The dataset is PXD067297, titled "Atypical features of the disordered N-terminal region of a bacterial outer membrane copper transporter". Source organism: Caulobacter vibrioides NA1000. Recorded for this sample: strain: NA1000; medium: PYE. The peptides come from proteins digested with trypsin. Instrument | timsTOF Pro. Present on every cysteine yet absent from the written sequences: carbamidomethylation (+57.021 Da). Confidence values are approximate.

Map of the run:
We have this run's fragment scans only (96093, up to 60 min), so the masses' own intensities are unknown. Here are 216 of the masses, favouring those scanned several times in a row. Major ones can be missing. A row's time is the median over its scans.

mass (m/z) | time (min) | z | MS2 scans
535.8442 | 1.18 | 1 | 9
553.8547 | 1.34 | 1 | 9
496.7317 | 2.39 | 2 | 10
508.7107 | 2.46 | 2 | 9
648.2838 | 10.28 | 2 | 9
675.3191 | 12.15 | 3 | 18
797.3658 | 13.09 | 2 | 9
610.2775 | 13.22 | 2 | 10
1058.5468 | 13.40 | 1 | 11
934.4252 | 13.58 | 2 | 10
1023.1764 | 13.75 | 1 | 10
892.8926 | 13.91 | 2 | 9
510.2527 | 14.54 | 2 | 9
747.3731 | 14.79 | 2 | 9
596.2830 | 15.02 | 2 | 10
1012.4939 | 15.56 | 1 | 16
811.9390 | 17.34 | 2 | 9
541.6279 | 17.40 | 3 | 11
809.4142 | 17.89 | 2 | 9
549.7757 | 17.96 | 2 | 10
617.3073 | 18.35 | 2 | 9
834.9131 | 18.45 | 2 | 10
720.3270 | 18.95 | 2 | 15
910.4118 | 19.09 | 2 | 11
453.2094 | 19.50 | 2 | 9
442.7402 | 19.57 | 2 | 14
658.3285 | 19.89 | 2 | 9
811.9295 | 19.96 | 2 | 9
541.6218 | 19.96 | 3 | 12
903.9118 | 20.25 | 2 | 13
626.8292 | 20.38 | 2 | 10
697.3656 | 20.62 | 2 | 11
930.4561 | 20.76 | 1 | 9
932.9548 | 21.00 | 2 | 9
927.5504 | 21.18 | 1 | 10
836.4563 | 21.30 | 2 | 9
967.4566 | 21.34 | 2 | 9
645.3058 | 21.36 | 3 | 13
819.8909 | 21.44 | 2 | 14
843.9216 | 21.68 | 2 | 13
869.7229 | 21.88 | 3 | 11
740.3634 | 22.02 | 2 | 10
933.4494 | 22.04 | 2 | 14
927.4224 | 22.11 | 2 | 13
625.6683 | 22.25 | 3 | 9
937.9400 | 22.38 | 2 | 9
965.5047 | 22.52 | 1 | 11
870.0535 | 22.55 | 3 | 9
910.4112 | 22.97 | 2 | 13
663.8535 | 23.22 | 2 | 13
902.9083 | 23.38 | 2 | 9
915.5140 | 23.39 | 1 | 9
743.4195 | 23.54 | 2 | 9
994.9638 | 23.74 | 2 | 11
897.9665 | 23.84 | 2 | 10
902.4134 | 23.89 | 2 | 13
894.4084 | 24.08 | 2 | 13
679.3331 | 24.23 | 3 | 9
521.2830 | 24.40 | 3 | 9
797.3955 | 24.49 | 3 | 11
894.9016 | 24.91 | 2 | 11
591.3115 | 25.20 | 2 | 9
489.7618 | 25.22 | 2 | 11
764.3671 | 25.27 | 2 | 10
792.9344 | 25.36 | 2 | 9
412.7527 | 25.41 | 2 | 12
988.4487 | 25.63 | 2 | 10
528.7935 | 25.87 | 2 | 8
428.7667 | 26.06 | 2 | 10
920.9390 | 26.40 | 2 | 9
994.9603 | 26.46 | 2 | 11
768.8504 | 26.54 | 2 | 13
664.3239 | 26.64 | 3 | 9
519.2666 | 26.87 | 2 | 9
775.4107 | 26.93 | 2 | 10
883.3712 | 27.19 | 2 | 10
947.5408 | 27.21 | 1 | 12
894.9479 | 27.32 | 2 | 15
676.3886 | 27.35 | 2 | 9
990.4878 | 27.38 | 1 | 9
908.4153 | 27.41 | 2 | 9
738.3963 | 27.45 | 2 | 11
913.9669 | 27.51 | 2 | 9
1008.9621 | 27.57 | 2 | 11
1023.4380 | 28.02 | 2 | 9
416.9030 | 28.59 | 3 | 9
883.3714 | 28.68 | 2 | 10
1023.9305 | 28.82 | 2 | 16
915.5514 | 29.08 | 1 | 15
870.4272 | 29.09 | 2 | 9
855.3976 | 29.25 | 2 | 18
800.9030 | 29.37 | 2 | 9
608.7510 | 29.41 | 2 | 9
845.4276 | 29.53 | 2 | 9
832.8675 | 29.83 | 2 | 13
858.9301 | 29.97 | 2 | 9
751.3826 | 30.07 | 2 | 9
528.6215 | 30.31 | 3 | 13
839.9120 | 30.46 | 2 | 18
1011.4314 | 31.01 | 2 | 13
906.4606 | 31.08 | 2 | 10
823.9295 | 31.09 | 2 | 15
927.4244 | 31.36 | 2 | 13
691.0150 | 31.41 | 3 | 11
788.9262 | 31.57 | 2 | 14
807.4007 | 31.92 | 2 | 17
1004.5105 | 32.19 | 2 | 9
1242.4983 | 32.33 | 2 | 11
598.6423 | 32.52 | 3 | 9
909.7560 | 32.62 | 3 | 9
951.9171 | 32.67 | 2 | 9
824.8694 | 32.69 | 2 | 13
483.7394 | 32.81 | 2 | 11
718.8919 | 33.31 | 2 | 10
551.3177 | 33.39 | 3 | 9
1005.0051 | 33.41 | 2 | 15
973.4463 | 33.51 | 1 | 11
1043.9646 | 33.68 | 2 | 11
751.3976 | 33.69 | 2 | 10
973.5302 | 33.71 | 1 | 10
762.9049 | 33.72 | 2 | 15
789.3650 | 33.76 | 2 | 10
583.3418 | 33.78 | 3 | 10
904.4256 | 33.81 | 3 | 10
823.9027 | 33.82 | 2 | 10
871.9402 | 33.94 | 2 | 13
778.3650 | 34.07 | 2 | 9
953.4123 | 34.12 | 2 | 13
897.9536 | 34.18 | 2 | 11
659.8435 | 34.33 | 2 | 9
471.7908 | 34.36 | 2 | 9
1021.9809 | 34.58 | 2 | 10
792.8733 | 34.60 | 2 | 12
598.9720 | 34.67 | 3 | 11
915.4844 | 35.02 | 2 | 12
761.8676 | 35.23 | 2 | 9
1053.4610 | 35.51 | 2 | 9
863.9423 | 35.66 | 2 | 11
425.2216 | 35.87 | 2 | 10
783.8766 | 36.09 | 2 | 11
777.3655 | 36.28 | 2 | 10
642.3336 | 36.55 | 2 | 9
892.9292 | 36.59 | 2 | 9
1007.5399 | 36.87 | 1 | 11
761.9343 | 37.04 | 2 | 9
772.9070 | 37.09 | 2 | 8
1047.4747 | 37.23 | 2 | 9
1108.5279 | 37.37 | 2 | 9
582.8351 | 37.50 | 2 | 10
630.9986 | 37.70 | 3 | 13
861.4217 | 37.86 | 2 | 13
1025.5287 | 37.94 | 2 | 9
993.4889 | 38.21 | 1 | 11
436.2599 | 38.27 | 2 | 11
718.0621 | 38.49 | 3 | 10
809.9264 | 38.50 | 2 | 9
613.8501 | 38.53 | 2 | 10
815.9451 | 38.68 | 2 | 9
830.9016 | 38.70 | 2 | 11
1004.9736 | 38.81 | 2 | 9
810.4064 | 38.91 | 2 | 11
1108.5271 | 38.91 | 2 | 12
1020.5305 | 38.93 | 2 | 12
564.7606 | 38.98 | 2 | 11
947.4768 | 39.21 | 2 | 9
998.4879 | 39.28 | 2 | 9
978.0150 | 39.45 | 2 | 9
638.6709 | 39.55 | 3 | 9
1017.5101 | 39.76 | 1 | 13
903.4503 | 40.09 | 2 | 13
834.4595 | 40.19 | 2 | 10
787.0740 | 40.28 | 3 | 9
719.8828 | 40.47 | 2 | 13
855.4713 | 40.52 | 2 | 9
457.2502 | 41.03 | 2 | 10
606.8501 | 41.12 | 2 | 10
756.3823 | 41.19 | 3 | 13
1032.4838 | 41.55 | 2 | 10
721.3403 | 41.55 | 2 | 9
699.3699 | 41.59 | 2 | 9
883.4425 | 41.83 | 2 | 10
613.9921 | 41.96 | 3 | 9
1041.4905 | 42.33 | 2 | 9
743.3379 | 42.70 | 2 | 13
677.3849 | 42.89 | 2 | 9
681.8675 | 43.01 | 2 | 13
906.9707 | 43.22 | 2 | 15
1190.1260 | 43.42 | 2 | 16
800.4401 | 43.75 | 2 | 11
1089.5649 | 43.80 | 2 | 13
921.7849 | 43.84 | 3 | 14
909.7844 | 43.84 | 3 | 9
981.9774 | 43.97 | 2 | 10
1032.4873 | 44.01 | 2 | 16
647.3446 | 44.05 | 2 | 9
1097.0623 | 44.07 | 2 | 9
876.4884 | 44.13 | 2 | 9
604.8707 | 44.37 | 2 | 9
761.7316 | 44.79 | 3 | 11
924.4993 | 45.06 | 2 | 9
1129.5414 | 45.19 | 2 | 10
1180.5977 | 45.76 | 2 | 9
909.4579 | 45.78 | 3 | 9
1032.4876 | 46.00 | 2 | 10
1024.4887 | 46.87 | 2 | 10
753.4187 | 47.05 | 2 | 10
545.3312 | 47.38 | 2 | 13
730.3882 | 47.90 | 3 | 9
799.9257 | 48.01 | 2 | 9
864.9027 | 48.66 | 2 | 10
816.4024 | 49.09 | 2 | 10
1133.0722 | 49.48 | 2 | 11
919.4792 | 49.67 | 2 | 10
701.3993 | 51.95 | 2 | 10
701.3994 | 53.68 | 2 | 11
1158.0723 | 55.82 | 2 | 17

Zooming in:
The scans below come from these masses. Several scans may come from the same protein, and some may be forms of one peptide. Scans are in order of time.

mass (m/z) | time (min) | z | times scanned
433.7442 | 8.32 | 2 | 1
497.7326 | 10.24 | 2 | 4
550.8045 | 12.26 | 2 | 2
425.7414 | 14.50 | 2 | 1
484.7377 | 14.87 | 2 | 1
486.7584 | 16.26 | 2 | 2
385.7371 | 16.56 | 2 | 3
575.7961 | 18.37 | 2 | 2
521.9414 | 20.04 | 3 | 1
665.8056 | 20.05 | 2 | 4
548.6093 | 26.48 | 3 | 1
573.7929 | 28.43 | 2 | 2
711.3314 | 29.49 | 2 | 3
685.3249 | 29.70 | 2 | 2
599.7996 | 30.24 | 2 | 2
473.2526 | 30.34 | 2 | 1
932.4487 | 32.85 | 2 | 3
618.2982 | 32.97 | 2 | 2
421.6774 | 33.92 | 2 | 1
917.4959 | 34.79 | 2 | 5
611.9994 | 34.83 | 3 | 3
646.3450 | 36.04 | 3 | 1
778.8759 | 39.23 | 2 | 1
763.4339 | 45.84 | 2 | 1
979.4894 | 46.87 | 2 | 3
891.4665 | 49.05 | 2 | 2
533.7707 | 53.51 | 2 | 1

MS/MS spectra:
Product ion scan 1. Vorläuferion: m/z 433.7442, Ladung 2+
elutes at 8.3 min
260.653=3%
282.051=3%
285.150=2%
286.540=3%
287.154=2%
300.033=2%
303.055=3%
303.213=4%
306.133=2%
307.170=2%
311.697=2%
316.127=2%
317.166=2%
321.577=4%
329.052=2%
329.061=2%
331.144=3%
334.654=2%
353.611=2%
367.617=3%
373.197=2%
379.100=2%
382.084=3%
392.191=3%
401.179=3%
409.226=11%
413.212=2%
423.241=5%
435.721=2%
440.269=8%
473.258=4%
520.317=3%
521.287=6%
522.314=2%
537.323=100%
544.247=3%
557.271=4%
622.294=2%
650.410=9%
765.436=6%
Proposed sequence: TDIPHRK (99%)
Source protein: Protein FlbE (flbE, Q04953)
Fragment ions:
* 260.65 = y(4)-17^2
* 303.21 = y(2)
* 423.24 = y(3)-17
* 440.27 = y(3)
* 537.32 = y(4)
* 650.41 = y(5)
* 765.44 = y(6)

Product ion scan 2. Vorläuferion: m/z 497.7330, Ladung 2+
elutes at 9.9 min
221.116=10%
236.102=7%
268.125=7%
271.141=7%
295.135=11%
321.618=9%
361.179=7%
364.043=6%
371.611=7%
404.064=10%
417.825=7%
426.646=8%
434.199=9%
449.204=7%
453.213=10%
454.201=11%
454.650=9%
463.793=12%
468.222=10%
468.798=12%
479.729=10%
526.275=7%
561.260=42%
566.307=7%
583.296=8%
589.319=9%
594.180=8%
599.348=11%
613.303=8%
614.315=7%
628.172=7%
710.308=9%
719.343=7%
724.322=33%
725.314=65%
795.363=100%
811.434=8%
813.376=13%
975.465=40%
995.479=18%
Proposed sequence: AQAYAEGER (95%)
Source protein: Protein FlbE (flbE, Q04953)
Fragment ions:
* 271.14 = b(3)
* 361.18 = y(3)
* 434.20 = b(4)
* 453.21 = y(8)-18^2
* 561.26 = y(5)
* 724.32 = y(6)
* 795.36 = y(7)

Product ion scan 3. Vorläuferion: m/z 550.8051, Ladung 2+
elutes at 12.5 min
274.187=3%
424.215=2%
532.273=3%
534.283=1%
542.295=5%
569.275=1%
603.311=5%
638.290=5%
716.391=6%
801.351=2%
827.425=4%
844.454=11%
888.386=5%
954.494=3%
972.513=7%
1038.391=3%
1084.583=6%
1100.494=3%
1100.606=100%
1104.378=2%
Proposed sequence: KQQLAEEVR (99%)
Source protein: Metallo-beta-lactamase protein (CCNA_00854, A0A0H3C7Z2)
Fragment ions:
* 274.19 = y(2)
* 532.27 = y(4)
* 542.30 = precursor-17^2
* 603.31 = y(5)
* 716.39 = y(6)
* 827.43 = b(7)
* 844.45 = y(7)
* 954.49 = y(8)-18
* 972.51 = y(8)
* 1100.61 = precursor

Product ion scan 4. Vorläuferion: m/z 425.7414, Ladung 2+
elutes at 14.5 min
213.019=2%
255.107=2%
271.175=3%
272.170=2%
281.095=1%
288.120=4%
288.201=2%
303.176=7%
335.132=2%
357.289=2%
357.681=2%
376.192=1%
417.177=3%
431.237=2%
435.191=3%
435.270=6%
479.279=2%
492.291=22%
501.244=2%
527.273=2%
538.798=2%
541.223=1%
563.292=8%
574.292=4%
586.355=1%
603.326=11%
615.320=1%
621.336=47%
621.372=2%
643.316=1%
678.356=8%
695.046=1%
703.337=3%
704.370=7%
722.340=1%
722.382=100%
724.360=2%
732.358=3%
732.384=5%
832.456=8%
Proposed sequence: KTEGFIR (99%)
Source protein: N-carbamoylputrescine amidase (CCNA_00212, A0A0H3C689)
Fragment ions:
* 271.18 = y(2)-17
* 288.12 = internal-TEG
* 288.20 = y(2)
* 435.27 = y(3)
* 492.29 = y(4)
* 603.33 = y(5)-18
* 621.34 = y(5)
* 704.37 = y(6)-18
* 722.38 = y(6)

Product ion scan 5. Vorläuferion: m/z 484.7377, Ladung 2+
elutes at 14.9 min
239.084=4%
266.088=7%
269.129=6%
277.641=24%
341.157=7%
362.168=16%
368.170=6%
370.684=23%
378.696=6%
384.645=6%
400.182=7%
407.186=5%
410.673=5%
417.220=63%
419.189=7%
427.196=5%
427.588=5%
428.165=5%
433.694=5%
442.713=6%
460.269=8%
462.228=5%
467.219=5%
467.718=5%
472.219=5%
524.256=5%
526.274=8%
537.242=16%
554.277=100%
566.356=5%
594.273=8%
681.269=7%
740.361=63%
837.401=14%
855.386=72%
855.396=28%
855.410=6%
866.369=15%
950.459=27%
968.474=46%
Proposed sequence: LDWHNQR (98%)
Source protein: Metallo-beta-lactamase protein (CCNA_00854, A0A0H3C7Z2)
Fragment ions:
* 269.13 = y(4)-17^2
* 277.64 = y(4)^2
* 362.17 = y(5)-17^2
* 370.68 = y(5)^2
* 417.22 = y(3)
* 419.19 = y(6)-18^2
* 537.24 = y(4)-17
* 554.28 = y(4)
* 740.36 = y(5)
* 855.39 = y(6)
* 968.47 = precursor

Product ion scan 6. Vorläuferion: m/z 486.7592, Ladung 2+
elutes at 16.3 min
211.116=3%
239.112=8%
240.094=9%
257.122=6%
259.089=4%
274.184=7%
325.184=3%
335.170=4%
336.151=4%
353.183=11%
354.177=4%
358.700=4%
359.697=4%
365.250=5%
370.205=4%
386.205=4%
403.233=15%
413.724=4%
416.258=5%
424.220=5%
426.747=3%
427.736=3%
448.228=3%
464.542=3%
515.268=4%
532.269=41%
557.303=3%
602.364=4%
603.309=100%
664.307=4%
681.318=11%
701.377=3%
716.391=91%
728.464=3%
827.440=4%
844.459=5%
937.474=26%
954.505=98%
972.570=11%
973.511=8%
Compared with scan 3, this peptide measures about 128.09 Da lighter. The peaks in common include that scan's y(2), y(4), y(5), y(6) and y(7).
Proposed sequence: QQLAEEVR (99%)
Source protein: Metallo-beta-lactamase protein (CCNA_00854, A0A0H3C7Z2)
Fragment ions:
* 239.11 = b(2)-18
* 240.09 = b(2)-17
* 257.12 = b(2)
* 274.18 = y(2)
* 353.18 = b(3)-17
* 358.70 = y(6)^2
* 370.21 = b(3)
* 386.21 = y(3)-17
* 403.23 = y(3)
* 413.72 = y(7)-18^2
* 424.22 = b(4)-17
* 532.27 = y(4)
* 603.31 = y(5)
* 681.32 = b(6)-18
* 716.39 = y(6)
* 827.44 = y(7)-17
* 844.46 = y(7)

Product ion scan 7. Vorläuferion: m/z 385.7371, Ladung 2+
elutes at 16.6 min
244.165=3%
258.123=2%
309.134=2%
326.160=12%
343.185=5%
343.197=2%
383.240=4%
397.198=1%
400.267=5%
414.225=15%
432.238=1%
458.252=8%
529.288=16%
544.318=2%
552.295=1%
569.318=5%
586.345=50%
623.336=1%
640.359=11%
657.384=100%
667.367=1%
Proposed sequence: no reliable match

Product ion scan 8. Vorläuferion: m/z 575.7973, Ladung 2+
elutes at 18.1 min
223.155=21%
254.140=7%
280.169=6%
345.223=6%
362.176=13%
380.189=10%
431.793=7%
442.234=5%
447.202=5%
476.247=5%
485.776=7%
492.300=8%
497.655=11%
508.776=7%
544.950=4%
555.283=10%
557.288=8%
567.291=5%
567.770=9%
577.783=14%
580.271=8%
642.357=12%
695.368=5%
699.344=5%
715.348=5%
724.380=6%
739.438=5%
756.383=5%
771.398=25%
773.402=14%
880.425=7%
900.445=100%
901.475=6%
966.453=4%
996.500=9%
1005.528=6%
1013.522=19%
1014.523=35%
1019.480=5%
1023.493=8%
Proposed sequence: HLEEAPEGLR (99%)
Source protein: Xanthine dehydrogenase small subunit (CCNA_02702, A0A0H3CB95)
Fragment ions:
* 223.16 = a(2)
* 345.22 = y(3)
* 362.18 = b(3)-18
* 380.19 = b(3)
* 580.27 = b(5)
* 642.36 = y(6)
* 771.40 = y(7)
* 900.45 = y(8)
* 996.50 = y(9)-17
* 1013.52 = y(9)

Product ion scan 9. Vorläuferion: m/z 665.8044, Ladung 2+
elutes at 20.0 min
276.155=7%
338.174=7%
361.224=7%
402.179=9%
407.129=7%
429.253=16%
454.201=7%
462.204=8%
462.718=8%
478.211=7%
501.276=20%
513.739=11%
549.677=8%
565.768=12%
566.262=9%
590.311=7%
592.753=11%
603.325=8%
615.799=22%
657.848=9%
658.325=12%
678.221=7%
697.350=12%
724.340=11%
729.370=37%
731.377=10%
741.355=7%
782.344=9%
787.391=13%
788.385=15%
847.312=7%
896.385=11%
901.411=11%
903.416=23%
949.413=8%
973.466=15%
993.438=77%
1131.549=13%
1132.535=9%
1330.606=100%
Proposed sequence: SHIPDGPGYMEK (99%)
Source protein: N-carbamoylputrescine amidase (CCNA_00212, A0A0H3C689)
Fragment ions:
* 276.16 = y(2)
* 462.72 = b(9)^2
* 592.75 = b(11)^2
* 724.34 = y(6)
* 896.39 = y(8)
* 993.44 = y(9)
* 1330.61 = precursor

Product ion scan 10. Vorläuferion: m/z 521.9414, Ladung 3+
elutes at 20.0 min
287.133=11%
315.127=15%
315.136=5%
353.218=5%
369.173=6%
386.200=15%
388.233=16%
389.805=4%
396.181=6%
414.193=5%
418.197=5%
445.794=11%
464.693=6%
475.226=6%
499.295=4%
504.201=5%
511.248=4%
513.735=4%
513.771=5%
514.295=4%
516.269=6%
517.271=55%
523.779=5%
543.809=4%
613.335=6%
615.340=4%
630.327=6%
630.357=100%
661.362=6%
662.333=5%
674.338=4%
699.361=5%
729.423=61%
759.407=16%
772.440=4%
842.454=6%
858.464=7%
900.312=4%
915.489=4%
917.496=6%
Proposed sequence: TGMASRTVEIVNER at M+1 (85%); or other (15%)
Source protein: Phosphocarrier protein HPr (CCNA_00241, A0A0H3C344)
Fragment ions:
* 287.13 = y(2)-17
* 418.20 = y(3)
* 517.27 = y(4)
* 613.34 = y(5)-17
* 630.33 = b(12)^2
* 630.36 = y(5)
* 759.41 = y(6)
* 858.46 = y(7)

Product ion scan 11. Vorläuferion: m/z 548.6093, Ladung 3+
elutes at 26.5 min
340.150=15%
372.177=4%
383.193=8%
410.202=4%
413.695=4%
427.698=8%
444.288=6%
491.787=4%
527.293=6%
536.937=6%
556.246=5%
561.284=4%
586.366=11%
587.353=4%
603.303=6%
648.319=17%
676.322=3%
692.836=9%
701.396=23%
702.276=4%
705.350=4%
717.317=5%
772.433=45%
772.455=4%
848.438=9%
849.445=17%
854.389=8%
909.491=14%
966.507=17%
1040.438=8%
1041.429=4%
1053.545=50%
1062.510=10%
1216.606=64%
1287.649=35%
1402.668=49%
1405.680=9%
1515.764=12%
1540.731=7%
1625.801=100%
Proposed sequence: QLDAYSGHADAAGLVR (99%)
Source protein: Metallo-beta-lactamase protein (CCNA_00854, A0A0H3C7Z2)
Fragment ions:
* 340.15 = b(3)-17
* 410.20 = b(4)-18
* 427.70 = b(8)-18^2
* 444.29 = y(4)
* 556.25 = b(11)-18^2
* 586.37 = y(6)
* 692.84 = y(14)-18^2
* 701.40 = y(7)
* 717.32 = b(7)-18
* 772.43 = y(8)
* 854.39 = b(8)-18
* 909.49 = y(9)
* 966.51 = y(10)
* 1040.44 = b(10)-18
* 1041.43 = b(10)-17
* 1053.55 = y(11)
* 1216.61 = y(12)
* 1287.65 = y(13)
* 1402.67 = y(14)
* 1515.76 = y(15)

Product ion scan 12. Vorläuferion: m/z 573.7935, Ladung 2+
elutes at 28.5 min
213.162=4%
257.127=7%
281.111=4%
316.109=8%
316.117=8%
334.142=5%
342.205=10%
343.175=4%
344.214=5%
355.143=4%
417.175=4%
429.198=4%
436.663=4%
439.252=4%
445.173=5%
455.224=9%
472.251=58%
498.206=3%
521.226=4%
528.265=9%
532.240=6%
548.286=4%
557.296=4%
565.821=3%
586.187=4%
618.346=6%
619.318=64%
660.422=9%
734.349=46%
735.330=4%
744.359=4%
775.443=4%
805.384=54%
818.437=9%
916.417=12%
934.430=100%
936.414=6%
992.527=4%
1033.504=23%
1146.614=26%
Proposed sequence: LVEADFPAER (99%)
Source protein: Metallo-beta-lactamase protein (CCNA_00854, A0A0H3C7Z2)
Fragment ions:
* 213.16 = b(2)
* 316.12 = internal-EAD
* 334.14 = internal-ADF
* 342.21 = b(3)
* 455.22 = y(4)-17
* 472.25 = y(4)
* 528.27 = b(5)
* 619.32 = y(5)
* 734.35 = y(6)
* 805.38 = y(7)
* 916.42 = y(8)-18
* 934.43 = y(8)
* 1033.50 = y(9)

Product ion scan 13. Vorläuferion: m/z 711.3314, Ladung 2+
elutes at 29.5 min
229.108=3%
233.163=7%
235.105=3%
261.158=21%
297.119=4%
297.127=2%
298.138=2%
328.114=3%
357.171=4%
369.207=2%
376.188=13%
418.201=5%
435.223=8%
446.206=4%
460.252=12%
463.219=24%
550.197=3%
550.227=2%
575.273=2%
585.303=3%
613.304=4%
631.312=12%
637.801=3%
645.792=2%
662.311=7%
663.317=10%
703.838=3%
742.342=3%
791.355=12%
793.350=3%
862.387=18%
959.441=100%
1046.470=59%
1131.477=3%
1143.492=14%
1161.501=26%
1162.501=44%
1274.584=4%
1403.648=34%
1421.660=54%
Proposed sequence: FLDSPAESDGLDR (99%)
Source protein: Metallo-beta-lactamase protein (CCNA_00854, A0A0H3C7Z2)
Fragment ions:
* 233.16 = a(2)
* 261.16 = b(2)
* 298.14 = internal-PAE
* 376.19 = b(3)
* 435.22 = a(4)
* 460.25 = y(4)
* 463.22 = b(4)
* 575.27 = y(5)
* 613.30 = b(6)-18
* 631.31 = b(6)
* 637.80 = y(12)^2
* 662.31 = y(6)
* 742.34 = b(7)-18
* 791.36 = y(7)
* 862.39 = y(8)
* 959.44 = y(9)
* 1046.47 = y(10)
* 1143.49 = y(11)-18
* 1161.50 = y(11)
* 1274.58 = y(12)
* 1421.66 = precursor

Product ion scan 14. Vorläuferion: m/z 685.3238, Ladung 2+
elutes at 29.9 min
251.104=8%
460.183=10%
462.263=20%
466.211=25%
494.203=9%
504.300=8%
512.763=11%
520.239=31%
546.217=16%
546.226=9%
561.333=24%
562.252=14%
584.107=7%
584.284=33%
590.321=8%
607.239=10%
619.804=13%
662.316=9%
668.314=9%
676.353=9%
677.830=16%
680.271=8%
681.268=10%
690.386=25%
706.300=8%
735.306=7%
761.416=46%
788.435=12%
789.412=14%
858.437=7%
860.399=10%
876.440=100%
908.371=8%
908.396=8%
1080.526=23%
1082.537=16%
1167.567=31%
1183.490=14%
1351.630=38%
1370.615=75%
Proposed sequence: MASGFDAEVTVSR (99%)
Source protein: Phosphocarrier protein HPr (CCNA_00241, A0A0H3C344)
Fragment ions:
* 462.26 = y(4)
* 466.21 = a(5)
* 494.20 = b(5)
* 561.33 = y(5)
* 584.28 = y(11)^2
* 619.80 = y(12)^2
* 680.27 = b(7)
* 690.39 = y(6)
* 761.42 = y(7)
* 858.44 = y(8)-18
* 876.44 = y(8)
* 908.37 = b(9)
* 1080.53 = y(10)
* 1167.57 = y(11)

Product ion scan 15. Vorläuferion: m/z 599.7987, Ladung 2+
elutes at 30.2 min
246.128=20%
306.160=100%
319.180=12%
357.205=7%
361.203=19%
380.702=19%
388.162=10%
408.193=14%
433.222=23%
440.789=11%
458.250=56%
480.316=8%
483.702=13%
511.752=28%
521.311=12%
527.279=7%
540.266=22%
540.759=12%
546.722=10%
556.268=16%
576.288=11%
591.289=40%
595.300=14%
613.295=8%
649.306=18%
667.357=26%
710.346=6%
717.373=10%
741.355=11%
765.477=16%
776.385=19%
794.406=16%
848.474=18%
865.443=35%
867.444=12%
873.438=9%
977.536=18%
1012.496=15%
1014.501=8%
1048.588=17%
Proposed sequence: WFAQAHPWR (99%)
Source protein: N-carbamoylputrescine amidase (CCNA_00212, A0A0H3C689)
Fragment ions:
* 306.16 = a(2)
* 361.20 = y(2)
* 433.22 = y(7)^2
* 458.25 = y(3)
* 591.29 = precursor-17^2
* 595.30 = y(4)
* 741.36 = b(6)
* 794.41 = y(6)
* 865.44 = y(7)
* 1012.50 = y(8)

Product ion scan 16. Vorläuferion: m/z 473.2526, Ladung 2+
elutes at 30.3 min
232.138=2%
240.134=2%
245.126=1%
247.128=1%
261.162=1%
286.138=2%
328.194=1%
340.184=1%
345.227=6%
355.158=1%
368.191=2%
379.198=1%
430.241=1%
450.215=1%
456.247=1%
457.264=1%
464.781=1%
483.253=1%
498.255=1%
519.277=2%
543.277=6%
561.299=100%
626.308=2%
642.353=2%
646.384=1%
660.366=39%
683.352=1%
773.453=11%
Proposed sequence: GDLVSELGR (99%)
Source protein: N-carbamoylputrescine amidase (CCNA_00212, A0A0H3C689)
Fragment ions:
* 232.14 = y(2)
* 286.14 = b(3)
* 328.19 = y(3)-17
* 345.23 = y(3)
* 561.30 = y(5)
* 642.35 = y(6)-18
* 660.37 = y(6)
* 773.45 = y(7)

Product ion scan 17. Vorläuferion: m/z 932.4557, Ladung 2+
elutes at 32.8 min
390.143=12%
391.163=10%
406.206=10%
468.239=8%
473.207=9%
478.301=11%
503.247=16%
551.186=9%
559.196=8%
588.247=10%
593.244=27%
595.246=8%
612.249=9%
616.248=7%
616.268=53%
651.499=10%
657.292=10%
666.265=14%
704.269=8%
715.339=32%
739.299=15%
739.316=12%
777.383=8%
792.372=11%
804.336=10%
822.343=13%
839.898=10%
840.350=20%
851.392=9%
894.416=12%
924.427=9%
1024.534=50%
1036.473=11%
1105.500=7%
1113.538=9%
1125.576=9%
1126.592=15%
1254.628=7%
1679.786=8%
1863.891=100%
Proposed sequence: not identified

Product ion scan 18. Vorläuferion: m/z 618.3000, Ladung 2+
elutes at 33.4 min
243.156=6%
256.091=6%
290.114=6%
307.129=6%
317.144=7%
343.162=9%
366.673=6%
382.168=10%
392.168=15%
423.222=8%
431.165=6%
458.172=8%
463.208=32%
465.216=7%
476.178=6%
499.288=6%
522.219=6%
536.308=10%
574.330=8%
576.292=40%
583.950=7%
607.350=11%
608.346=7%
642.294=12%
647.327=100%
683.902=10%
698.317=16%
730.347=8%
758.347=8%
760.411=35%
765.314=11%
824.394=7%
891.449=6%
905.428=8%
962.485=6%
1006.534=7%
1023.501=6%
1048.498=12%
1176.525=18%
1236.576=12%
Proposed sequence: EGSAMLALACGR (99%)
Source protein: Protein FlbE (flbE, Q04953)
Fragment ions:
* 256.09 = b(3)-18
* 290.11 = internal-SAM
* 392.17 = y(3)
* 458.17 = b(5)-18
* 463.21 = y(4)
* 476.18 = b(5)
* 576.29 = y(5)
* 642.29 = b(7)-18
* 647.33 = y(6)
* 760.41 = y(7)
* 891.45 = y(8)
* 962.49 = y(9)

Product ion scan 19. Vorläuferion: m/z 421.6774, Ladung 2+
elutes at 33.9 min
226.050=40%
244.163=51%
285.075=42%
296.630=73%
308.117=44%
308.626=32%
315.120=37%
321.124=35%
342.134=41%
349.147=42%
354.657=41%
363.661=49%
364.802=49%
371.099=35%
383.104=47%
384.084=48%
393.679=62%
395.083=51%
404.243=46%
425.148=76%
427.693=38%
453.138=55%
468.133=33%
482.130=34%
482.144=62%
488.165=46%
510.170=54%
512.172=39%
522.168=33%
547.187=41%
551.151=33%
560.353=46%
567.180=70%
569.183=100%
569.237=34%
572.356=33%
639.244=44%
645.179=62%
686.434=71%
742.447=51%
Proposed sequence: no peptide assigned

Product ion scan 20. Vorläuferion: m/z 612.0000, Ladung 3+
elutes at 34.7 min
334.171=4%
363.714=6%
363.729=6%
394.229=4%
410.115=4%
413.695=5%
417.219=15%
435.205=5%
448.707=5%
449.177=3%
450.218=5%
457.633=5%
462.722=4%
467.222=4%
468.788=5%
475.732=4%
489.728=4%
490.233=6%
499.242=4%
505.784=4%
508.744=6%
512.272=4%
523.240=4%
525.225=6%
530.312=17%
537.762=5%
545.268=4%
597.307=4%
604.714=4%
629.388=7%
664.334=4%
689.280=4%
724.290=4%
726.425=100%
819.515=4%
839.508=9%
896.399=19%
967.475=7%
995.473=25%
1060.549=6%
Proposed sequence: AMQGHAVSNVIPVIGANR (90%)
Source protein: N-carbamoylputrescine amidase (CCNA_00212, A0A0H3C689)
Fragment ions:
* 363.71 = y(7)^2
* 417.22 = y(4)
* 448.71 = b(9)^2
* 489.73 = b(10)-17^2
* 525.23 = b(5)
* 530.31 = y(5)
* 726.43 = y(7)
* 839.51 = y(8)
* 896.40 = b(9)
* 967.48 = a(10)
* 995.47 = b(10)

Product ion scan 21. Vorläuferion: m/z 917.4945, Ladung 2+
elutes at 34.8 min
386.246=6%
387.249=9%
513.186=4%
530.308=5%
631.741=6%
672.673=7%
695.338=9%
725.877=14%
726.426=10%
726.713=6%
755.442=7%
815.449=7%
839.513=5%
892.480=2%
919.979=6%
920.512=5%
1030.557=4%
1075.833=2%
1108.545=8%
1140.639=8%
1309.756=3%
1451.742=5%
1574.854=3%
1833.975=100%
Same neutral mass as scan 20, in a different charge state and at about the same time. The peaks in common include scan 20's y(5), y(7) and y(8).
Proposed sequence: AMQGHAVSNVIPVIGANR (90%)
Source protein: N-carbamoylputrescine amidase (CCNA_00212, A0A0H3C689)
Fragment ions:
* 530.31 = y(5)
* 695.34 = b(7)
* 726.43 = y(7)
* 839.51 = y(8)
* 1108.55 = b(11)
* 1309.76 = y(13)
* 1833.98 = precursor

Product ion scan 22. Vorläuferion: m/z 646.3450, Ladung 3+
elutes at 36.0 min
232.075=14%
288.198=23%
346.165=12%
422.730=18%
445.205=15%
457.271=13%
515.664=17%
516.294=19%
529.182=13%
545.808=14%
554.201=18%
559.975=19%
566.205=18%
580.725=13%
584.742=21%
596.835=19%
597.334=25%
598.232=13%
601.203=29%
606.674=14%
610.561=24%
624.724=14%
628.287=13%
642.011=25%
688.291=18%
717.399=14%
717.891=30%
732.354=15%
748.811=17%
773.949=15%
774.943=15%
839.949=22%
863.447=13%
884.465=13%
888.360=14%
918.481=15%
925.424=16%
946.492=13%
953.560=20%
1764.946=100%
Proposed sequence: TASMILETHLTQVSHLR (60%); or other (40%)
Source protein: DUF2125 domain-containing protein (CCNA_02304, A0A0H3CBR5), if the peptide is right
Fragment ions:
* 288.20 = y(2)
* 545.81 = y(9)^2
* 559.98 = y(14)^3
* 717.40 = y(12)^2
* 773.95 = y(13)^2
* 918.48 = y(16)^2
* 953.56 = y(8)
* 1764.95 = y(15)

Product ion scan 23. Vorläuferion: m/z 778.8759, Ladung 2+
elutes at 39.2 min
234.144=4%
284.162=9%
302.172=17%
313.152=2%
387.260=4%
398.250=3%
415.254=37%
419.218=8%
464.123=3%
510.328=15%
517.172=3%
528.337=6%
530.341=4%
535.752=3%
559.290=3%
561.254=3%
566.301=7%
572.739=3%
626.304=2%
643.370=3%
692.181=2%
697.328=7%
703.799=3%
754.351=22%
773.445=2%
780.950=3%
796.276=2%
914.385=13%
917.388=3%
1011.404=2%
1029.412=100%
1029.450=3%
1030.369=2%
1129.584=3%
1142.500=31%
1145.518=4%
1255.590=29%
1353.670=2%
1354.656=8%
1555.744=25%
Proposed sequence: TTVLIDCGMFQGSK (99%)
Source protein: Metallo-beta-lactamase protein (CCNA_00854, A0A0H3C7Z2)
Fragment ions:
* 234.14 = y(2)
* 284.16 = b(3)-18
* 302.17 = b(3)
* 387.26 = a(4)
* 415.25 = b(4)
* 419.22 = y(4)
* 464.12 = internal-DCGM
* 510.33 = b(5)-18
* 528.34 = b(5)
* 566.30 = y(5)
* 643.37 = b(6)
* 697.33 = y(6)
* 754.35 = y(7)
* 914.39 = y(8)
* 1011.40 = y(9)-18
* 1029.41 = y(9)
* 1142.50 = y(10)
* 1255.59 = y(11)
* 1354.66 = y(12)

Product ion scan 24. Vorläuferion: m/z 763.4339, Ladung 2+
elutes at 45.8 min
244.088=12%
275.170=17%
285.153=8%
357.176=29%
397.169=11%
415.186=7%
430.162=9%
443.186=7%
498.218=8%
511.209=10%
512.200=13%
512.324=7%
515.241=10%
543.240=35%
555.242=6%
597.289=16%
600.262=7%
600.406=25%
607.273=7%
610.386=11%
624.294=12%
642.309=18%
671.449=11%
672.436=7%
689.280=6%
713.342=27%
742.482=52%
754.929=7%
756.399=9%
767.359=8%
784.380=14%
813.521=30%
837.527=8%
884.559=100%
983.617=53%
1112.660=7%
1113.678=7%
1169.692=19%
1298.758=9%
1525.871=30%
Proposed sequence: INEGEVAAAALLVGAK (99%)
Source protein: Surface protein (CCNA_00134, A0A0H3C2U8)
Fragment ions:
* 275.17 = y(3)
* 285.15 = internal-AAAA
* 357.18 = b(3)
* 397.17 = b(4)-17
* 515.24 = a(5)
* 543.24 = b(5)
* 600.41 = y(6)
* 624.29 = b(6)-18
* 642.31 = b(6)
* 671.45 = y(7)
* 713.34 = b(7)
* 742.48 = y(8)
* 754.93 = precursor-17^2
* 767.36 = b(8)-17
* 784.38 = b(8)
* 813.52 = y(9)
* 884.56 = y(10)
* 983.62 = y(11)
* 1112.66 = y(12)
* 1169.69 = y(13)

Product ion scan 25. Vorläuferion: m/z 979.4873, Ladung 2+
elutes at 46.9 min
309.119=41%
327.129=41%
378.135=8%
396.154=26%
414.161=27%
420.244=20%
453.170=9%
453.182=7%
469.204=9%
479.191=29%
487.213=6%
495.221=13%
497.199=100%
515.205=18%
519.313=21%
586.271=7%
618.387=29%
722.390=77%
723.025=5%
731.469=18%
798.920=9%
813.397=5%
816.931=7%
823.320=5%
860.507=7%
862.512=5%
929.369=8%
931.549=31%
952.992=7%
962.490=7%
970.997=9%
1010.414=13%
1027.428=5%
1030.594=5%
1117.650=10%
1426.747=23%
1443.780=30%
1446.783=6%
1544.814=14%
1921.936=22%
Proposed sequence: no peptide assigned

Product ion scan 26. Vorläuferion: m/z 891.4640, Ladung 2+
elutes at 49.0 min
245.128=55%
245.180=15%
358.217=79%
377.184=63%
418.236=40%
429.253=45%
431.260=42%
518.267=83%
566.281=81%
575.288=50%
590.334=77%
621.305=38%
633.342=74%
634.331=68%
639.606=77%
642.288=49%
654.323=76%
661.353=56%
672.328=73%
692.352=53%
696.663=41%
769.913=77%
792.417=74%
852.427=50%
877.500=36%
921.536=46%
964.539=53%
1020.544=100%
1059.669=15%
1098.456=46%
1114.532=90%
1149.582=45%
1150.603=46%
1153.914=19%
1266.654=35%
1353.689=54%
Proposed sequence: LMLAGFEGPIYATAATR (90%)
Source protein: Metallo-beta-lactamase protein (CCNA_00854, A0A0H3C7Z2)
Fragment ions:
* 245.13 = b(2)
* 358.22 = b(3)
* 418.24 = y(4)
* 429.25 = b(4)
* 575.29 = y(11)^2
* 590.33 = y(6)
* 633.34 = b(6)
* 1020.54 = y(10)
* 1149.58 = y(11)
* 1353.69 = y(13)

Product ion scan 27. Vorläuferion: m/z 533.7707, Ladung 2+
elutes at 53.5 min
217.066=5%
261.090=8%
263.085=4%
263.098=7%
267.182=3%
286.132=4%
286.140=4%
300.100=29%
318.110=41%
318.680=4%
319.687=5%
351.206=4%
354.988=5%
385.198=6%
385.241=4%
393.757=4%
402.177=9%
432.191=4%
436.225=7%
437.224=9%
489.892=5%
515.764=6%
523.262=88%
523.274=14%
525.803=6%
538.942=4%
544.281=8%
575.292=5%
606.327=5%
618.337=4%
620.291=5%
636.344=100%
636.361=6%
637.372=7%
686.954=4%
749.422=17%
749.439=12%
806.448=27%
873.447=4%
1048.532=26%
Proposed sequence: ADMLDAFRK (65%); or other (35%)
Source protein: Lrp/AsnC family transcriptional regulator (CA606_17600, A0A290MPT0), if the peptide is right
Fragment ions:
* 300.10 = b(3)-18
* 318.11 = b(3)
* 318.68 = y(5)^2
* 618.34 = y(5)-18
* 636.34 = y(5)
* 749.44 = y(6)

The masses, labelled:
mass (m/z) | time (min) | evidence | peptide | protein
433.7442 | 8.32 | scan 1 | TDIPHRK | flbE
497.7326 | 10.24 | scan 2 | AQAYAEGER | flbE
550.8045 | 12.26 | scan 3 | KQQLAEEVR | Metallo-beta-lactamase protein (A0A0H3C7Z2)
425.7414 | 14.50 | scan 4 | KTEGFIR | N-carbamoylputrescine amidase (A0A0H3C689)
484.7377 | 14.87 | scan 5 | LDWHNQR | Metallo-beta-lactamase protein (A0A0H3C7Z2)
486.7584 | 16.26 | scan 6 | QQLAEEVR | Metallo-beta-lactamase protein (A0A0H3C7Z2)
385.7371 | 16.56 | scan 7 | not assigned | -
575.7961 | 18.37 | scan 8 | HLEEAPEGLR | Xanthine dehydrogenase small subunit (A0A0H3CB95)
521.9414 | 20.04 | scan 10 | TGMASRTVEIVNER at M+1 | Phosphocarrier protein HPr (A0A0H3C344)
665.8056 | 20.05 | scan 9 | SHIPDGPGYMEK | N-carbamoylputrescine amidase (A0A0H3C689)
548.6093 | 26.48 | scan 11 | QLDAYSGHADAAGLVR | Metallo-beta-lactamase protein (A0A0H3C7Z2)
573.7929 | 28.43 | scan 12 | LVEADFPAER | Metallo-beta-lactamase protein (A0A0H3C7Z2)
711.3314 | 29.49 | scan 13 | FLDSPAESDGLDR | Metallo-beta-lactamase protein (A0A0H3C7Z2)
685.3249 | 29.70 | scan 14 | MASGFDAEVTVSR | Phosphocarrier protein HPr (A0A0H3C344)
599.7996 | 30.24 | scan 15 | WFAQAHPWR | N-carbamoylputrescine amidase (A0A0H3C689)
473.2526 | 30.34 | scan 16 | GDLVSELGR | N-carbamoylputrescine amidase (A0A0H3C689)
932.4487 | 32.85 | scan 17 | not assigned | -
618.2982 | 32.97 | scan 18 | EGSAMLALACGR | flbE
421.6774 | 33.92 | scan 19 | not assigned | -
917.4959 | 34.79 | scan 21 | AMQGHAVSNVIPVIGANR | N-carbamoylputrescine amidase (A0A0H3C689)
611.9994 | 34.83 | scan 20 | AMQGHAVSNVIPVIGANR | N-carbamoylputrescine amidase (A0A0H3C689)
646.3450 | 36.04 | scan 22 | TASMILETHLTQVSHLR (uncertain) | DUF2125 domain-containing protein (A0A0H3CBR5), if the peptide is right
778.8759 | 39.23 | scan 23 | TTVLIDCGMFQGSK | Metallo-beta-lactamase protein (A0A0H3C7Z2)
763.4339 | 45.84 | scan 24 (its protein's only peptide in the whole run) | INEGEVAAAALLVGAK | Surface protein (A0A0H3C2U8) (rests on one peptide)
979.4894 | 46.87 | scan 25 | not assigned | -
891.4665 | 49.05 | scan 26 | LMLAGFEGPIYATAATR | Metallo-beta-lactamase protein (A0A0H3C7Z2)
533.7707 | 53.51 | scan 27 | ADMLDAFRK (uncertain) | Lrp/AsnC family transcriptional regulator (A0A290MPT0), if the peptide is right

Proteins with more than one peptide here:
- Scans 1, 2 and 18: 3 peptides of Protein FlbE (flbE, Q04953). These scans cover residues 2-8, 42-50 and 87-98 of its 212 residues.
- Scans 3, 5, 6, 11, 12, 13, 23 and 26: 8 peptides of Metallo-beta-lactamase protein (CCNA_00854, A0A0H3C7Z2). These scans cover residues 26-39, 75-91, 230-238, 317-329, 400-415, 444-453 and 489-495 of its 530 residues.
- Scans 4, 9, 15, 16, 20 and 21: 5 peptides of N-carbamoylputrescine amidase (CCNA_00212, A0A0H3C689). These scans cover residues 24-30, 59-67, 118-129, 198-215 and 242-250 of its 292 residues.
- Scans 10 and 14: 2 peptides of Phosphocarrier protein HPr (CCNA_00241, A0A0H3C344). These scans cover residues 2-15 and 28-40 of its 92 residues.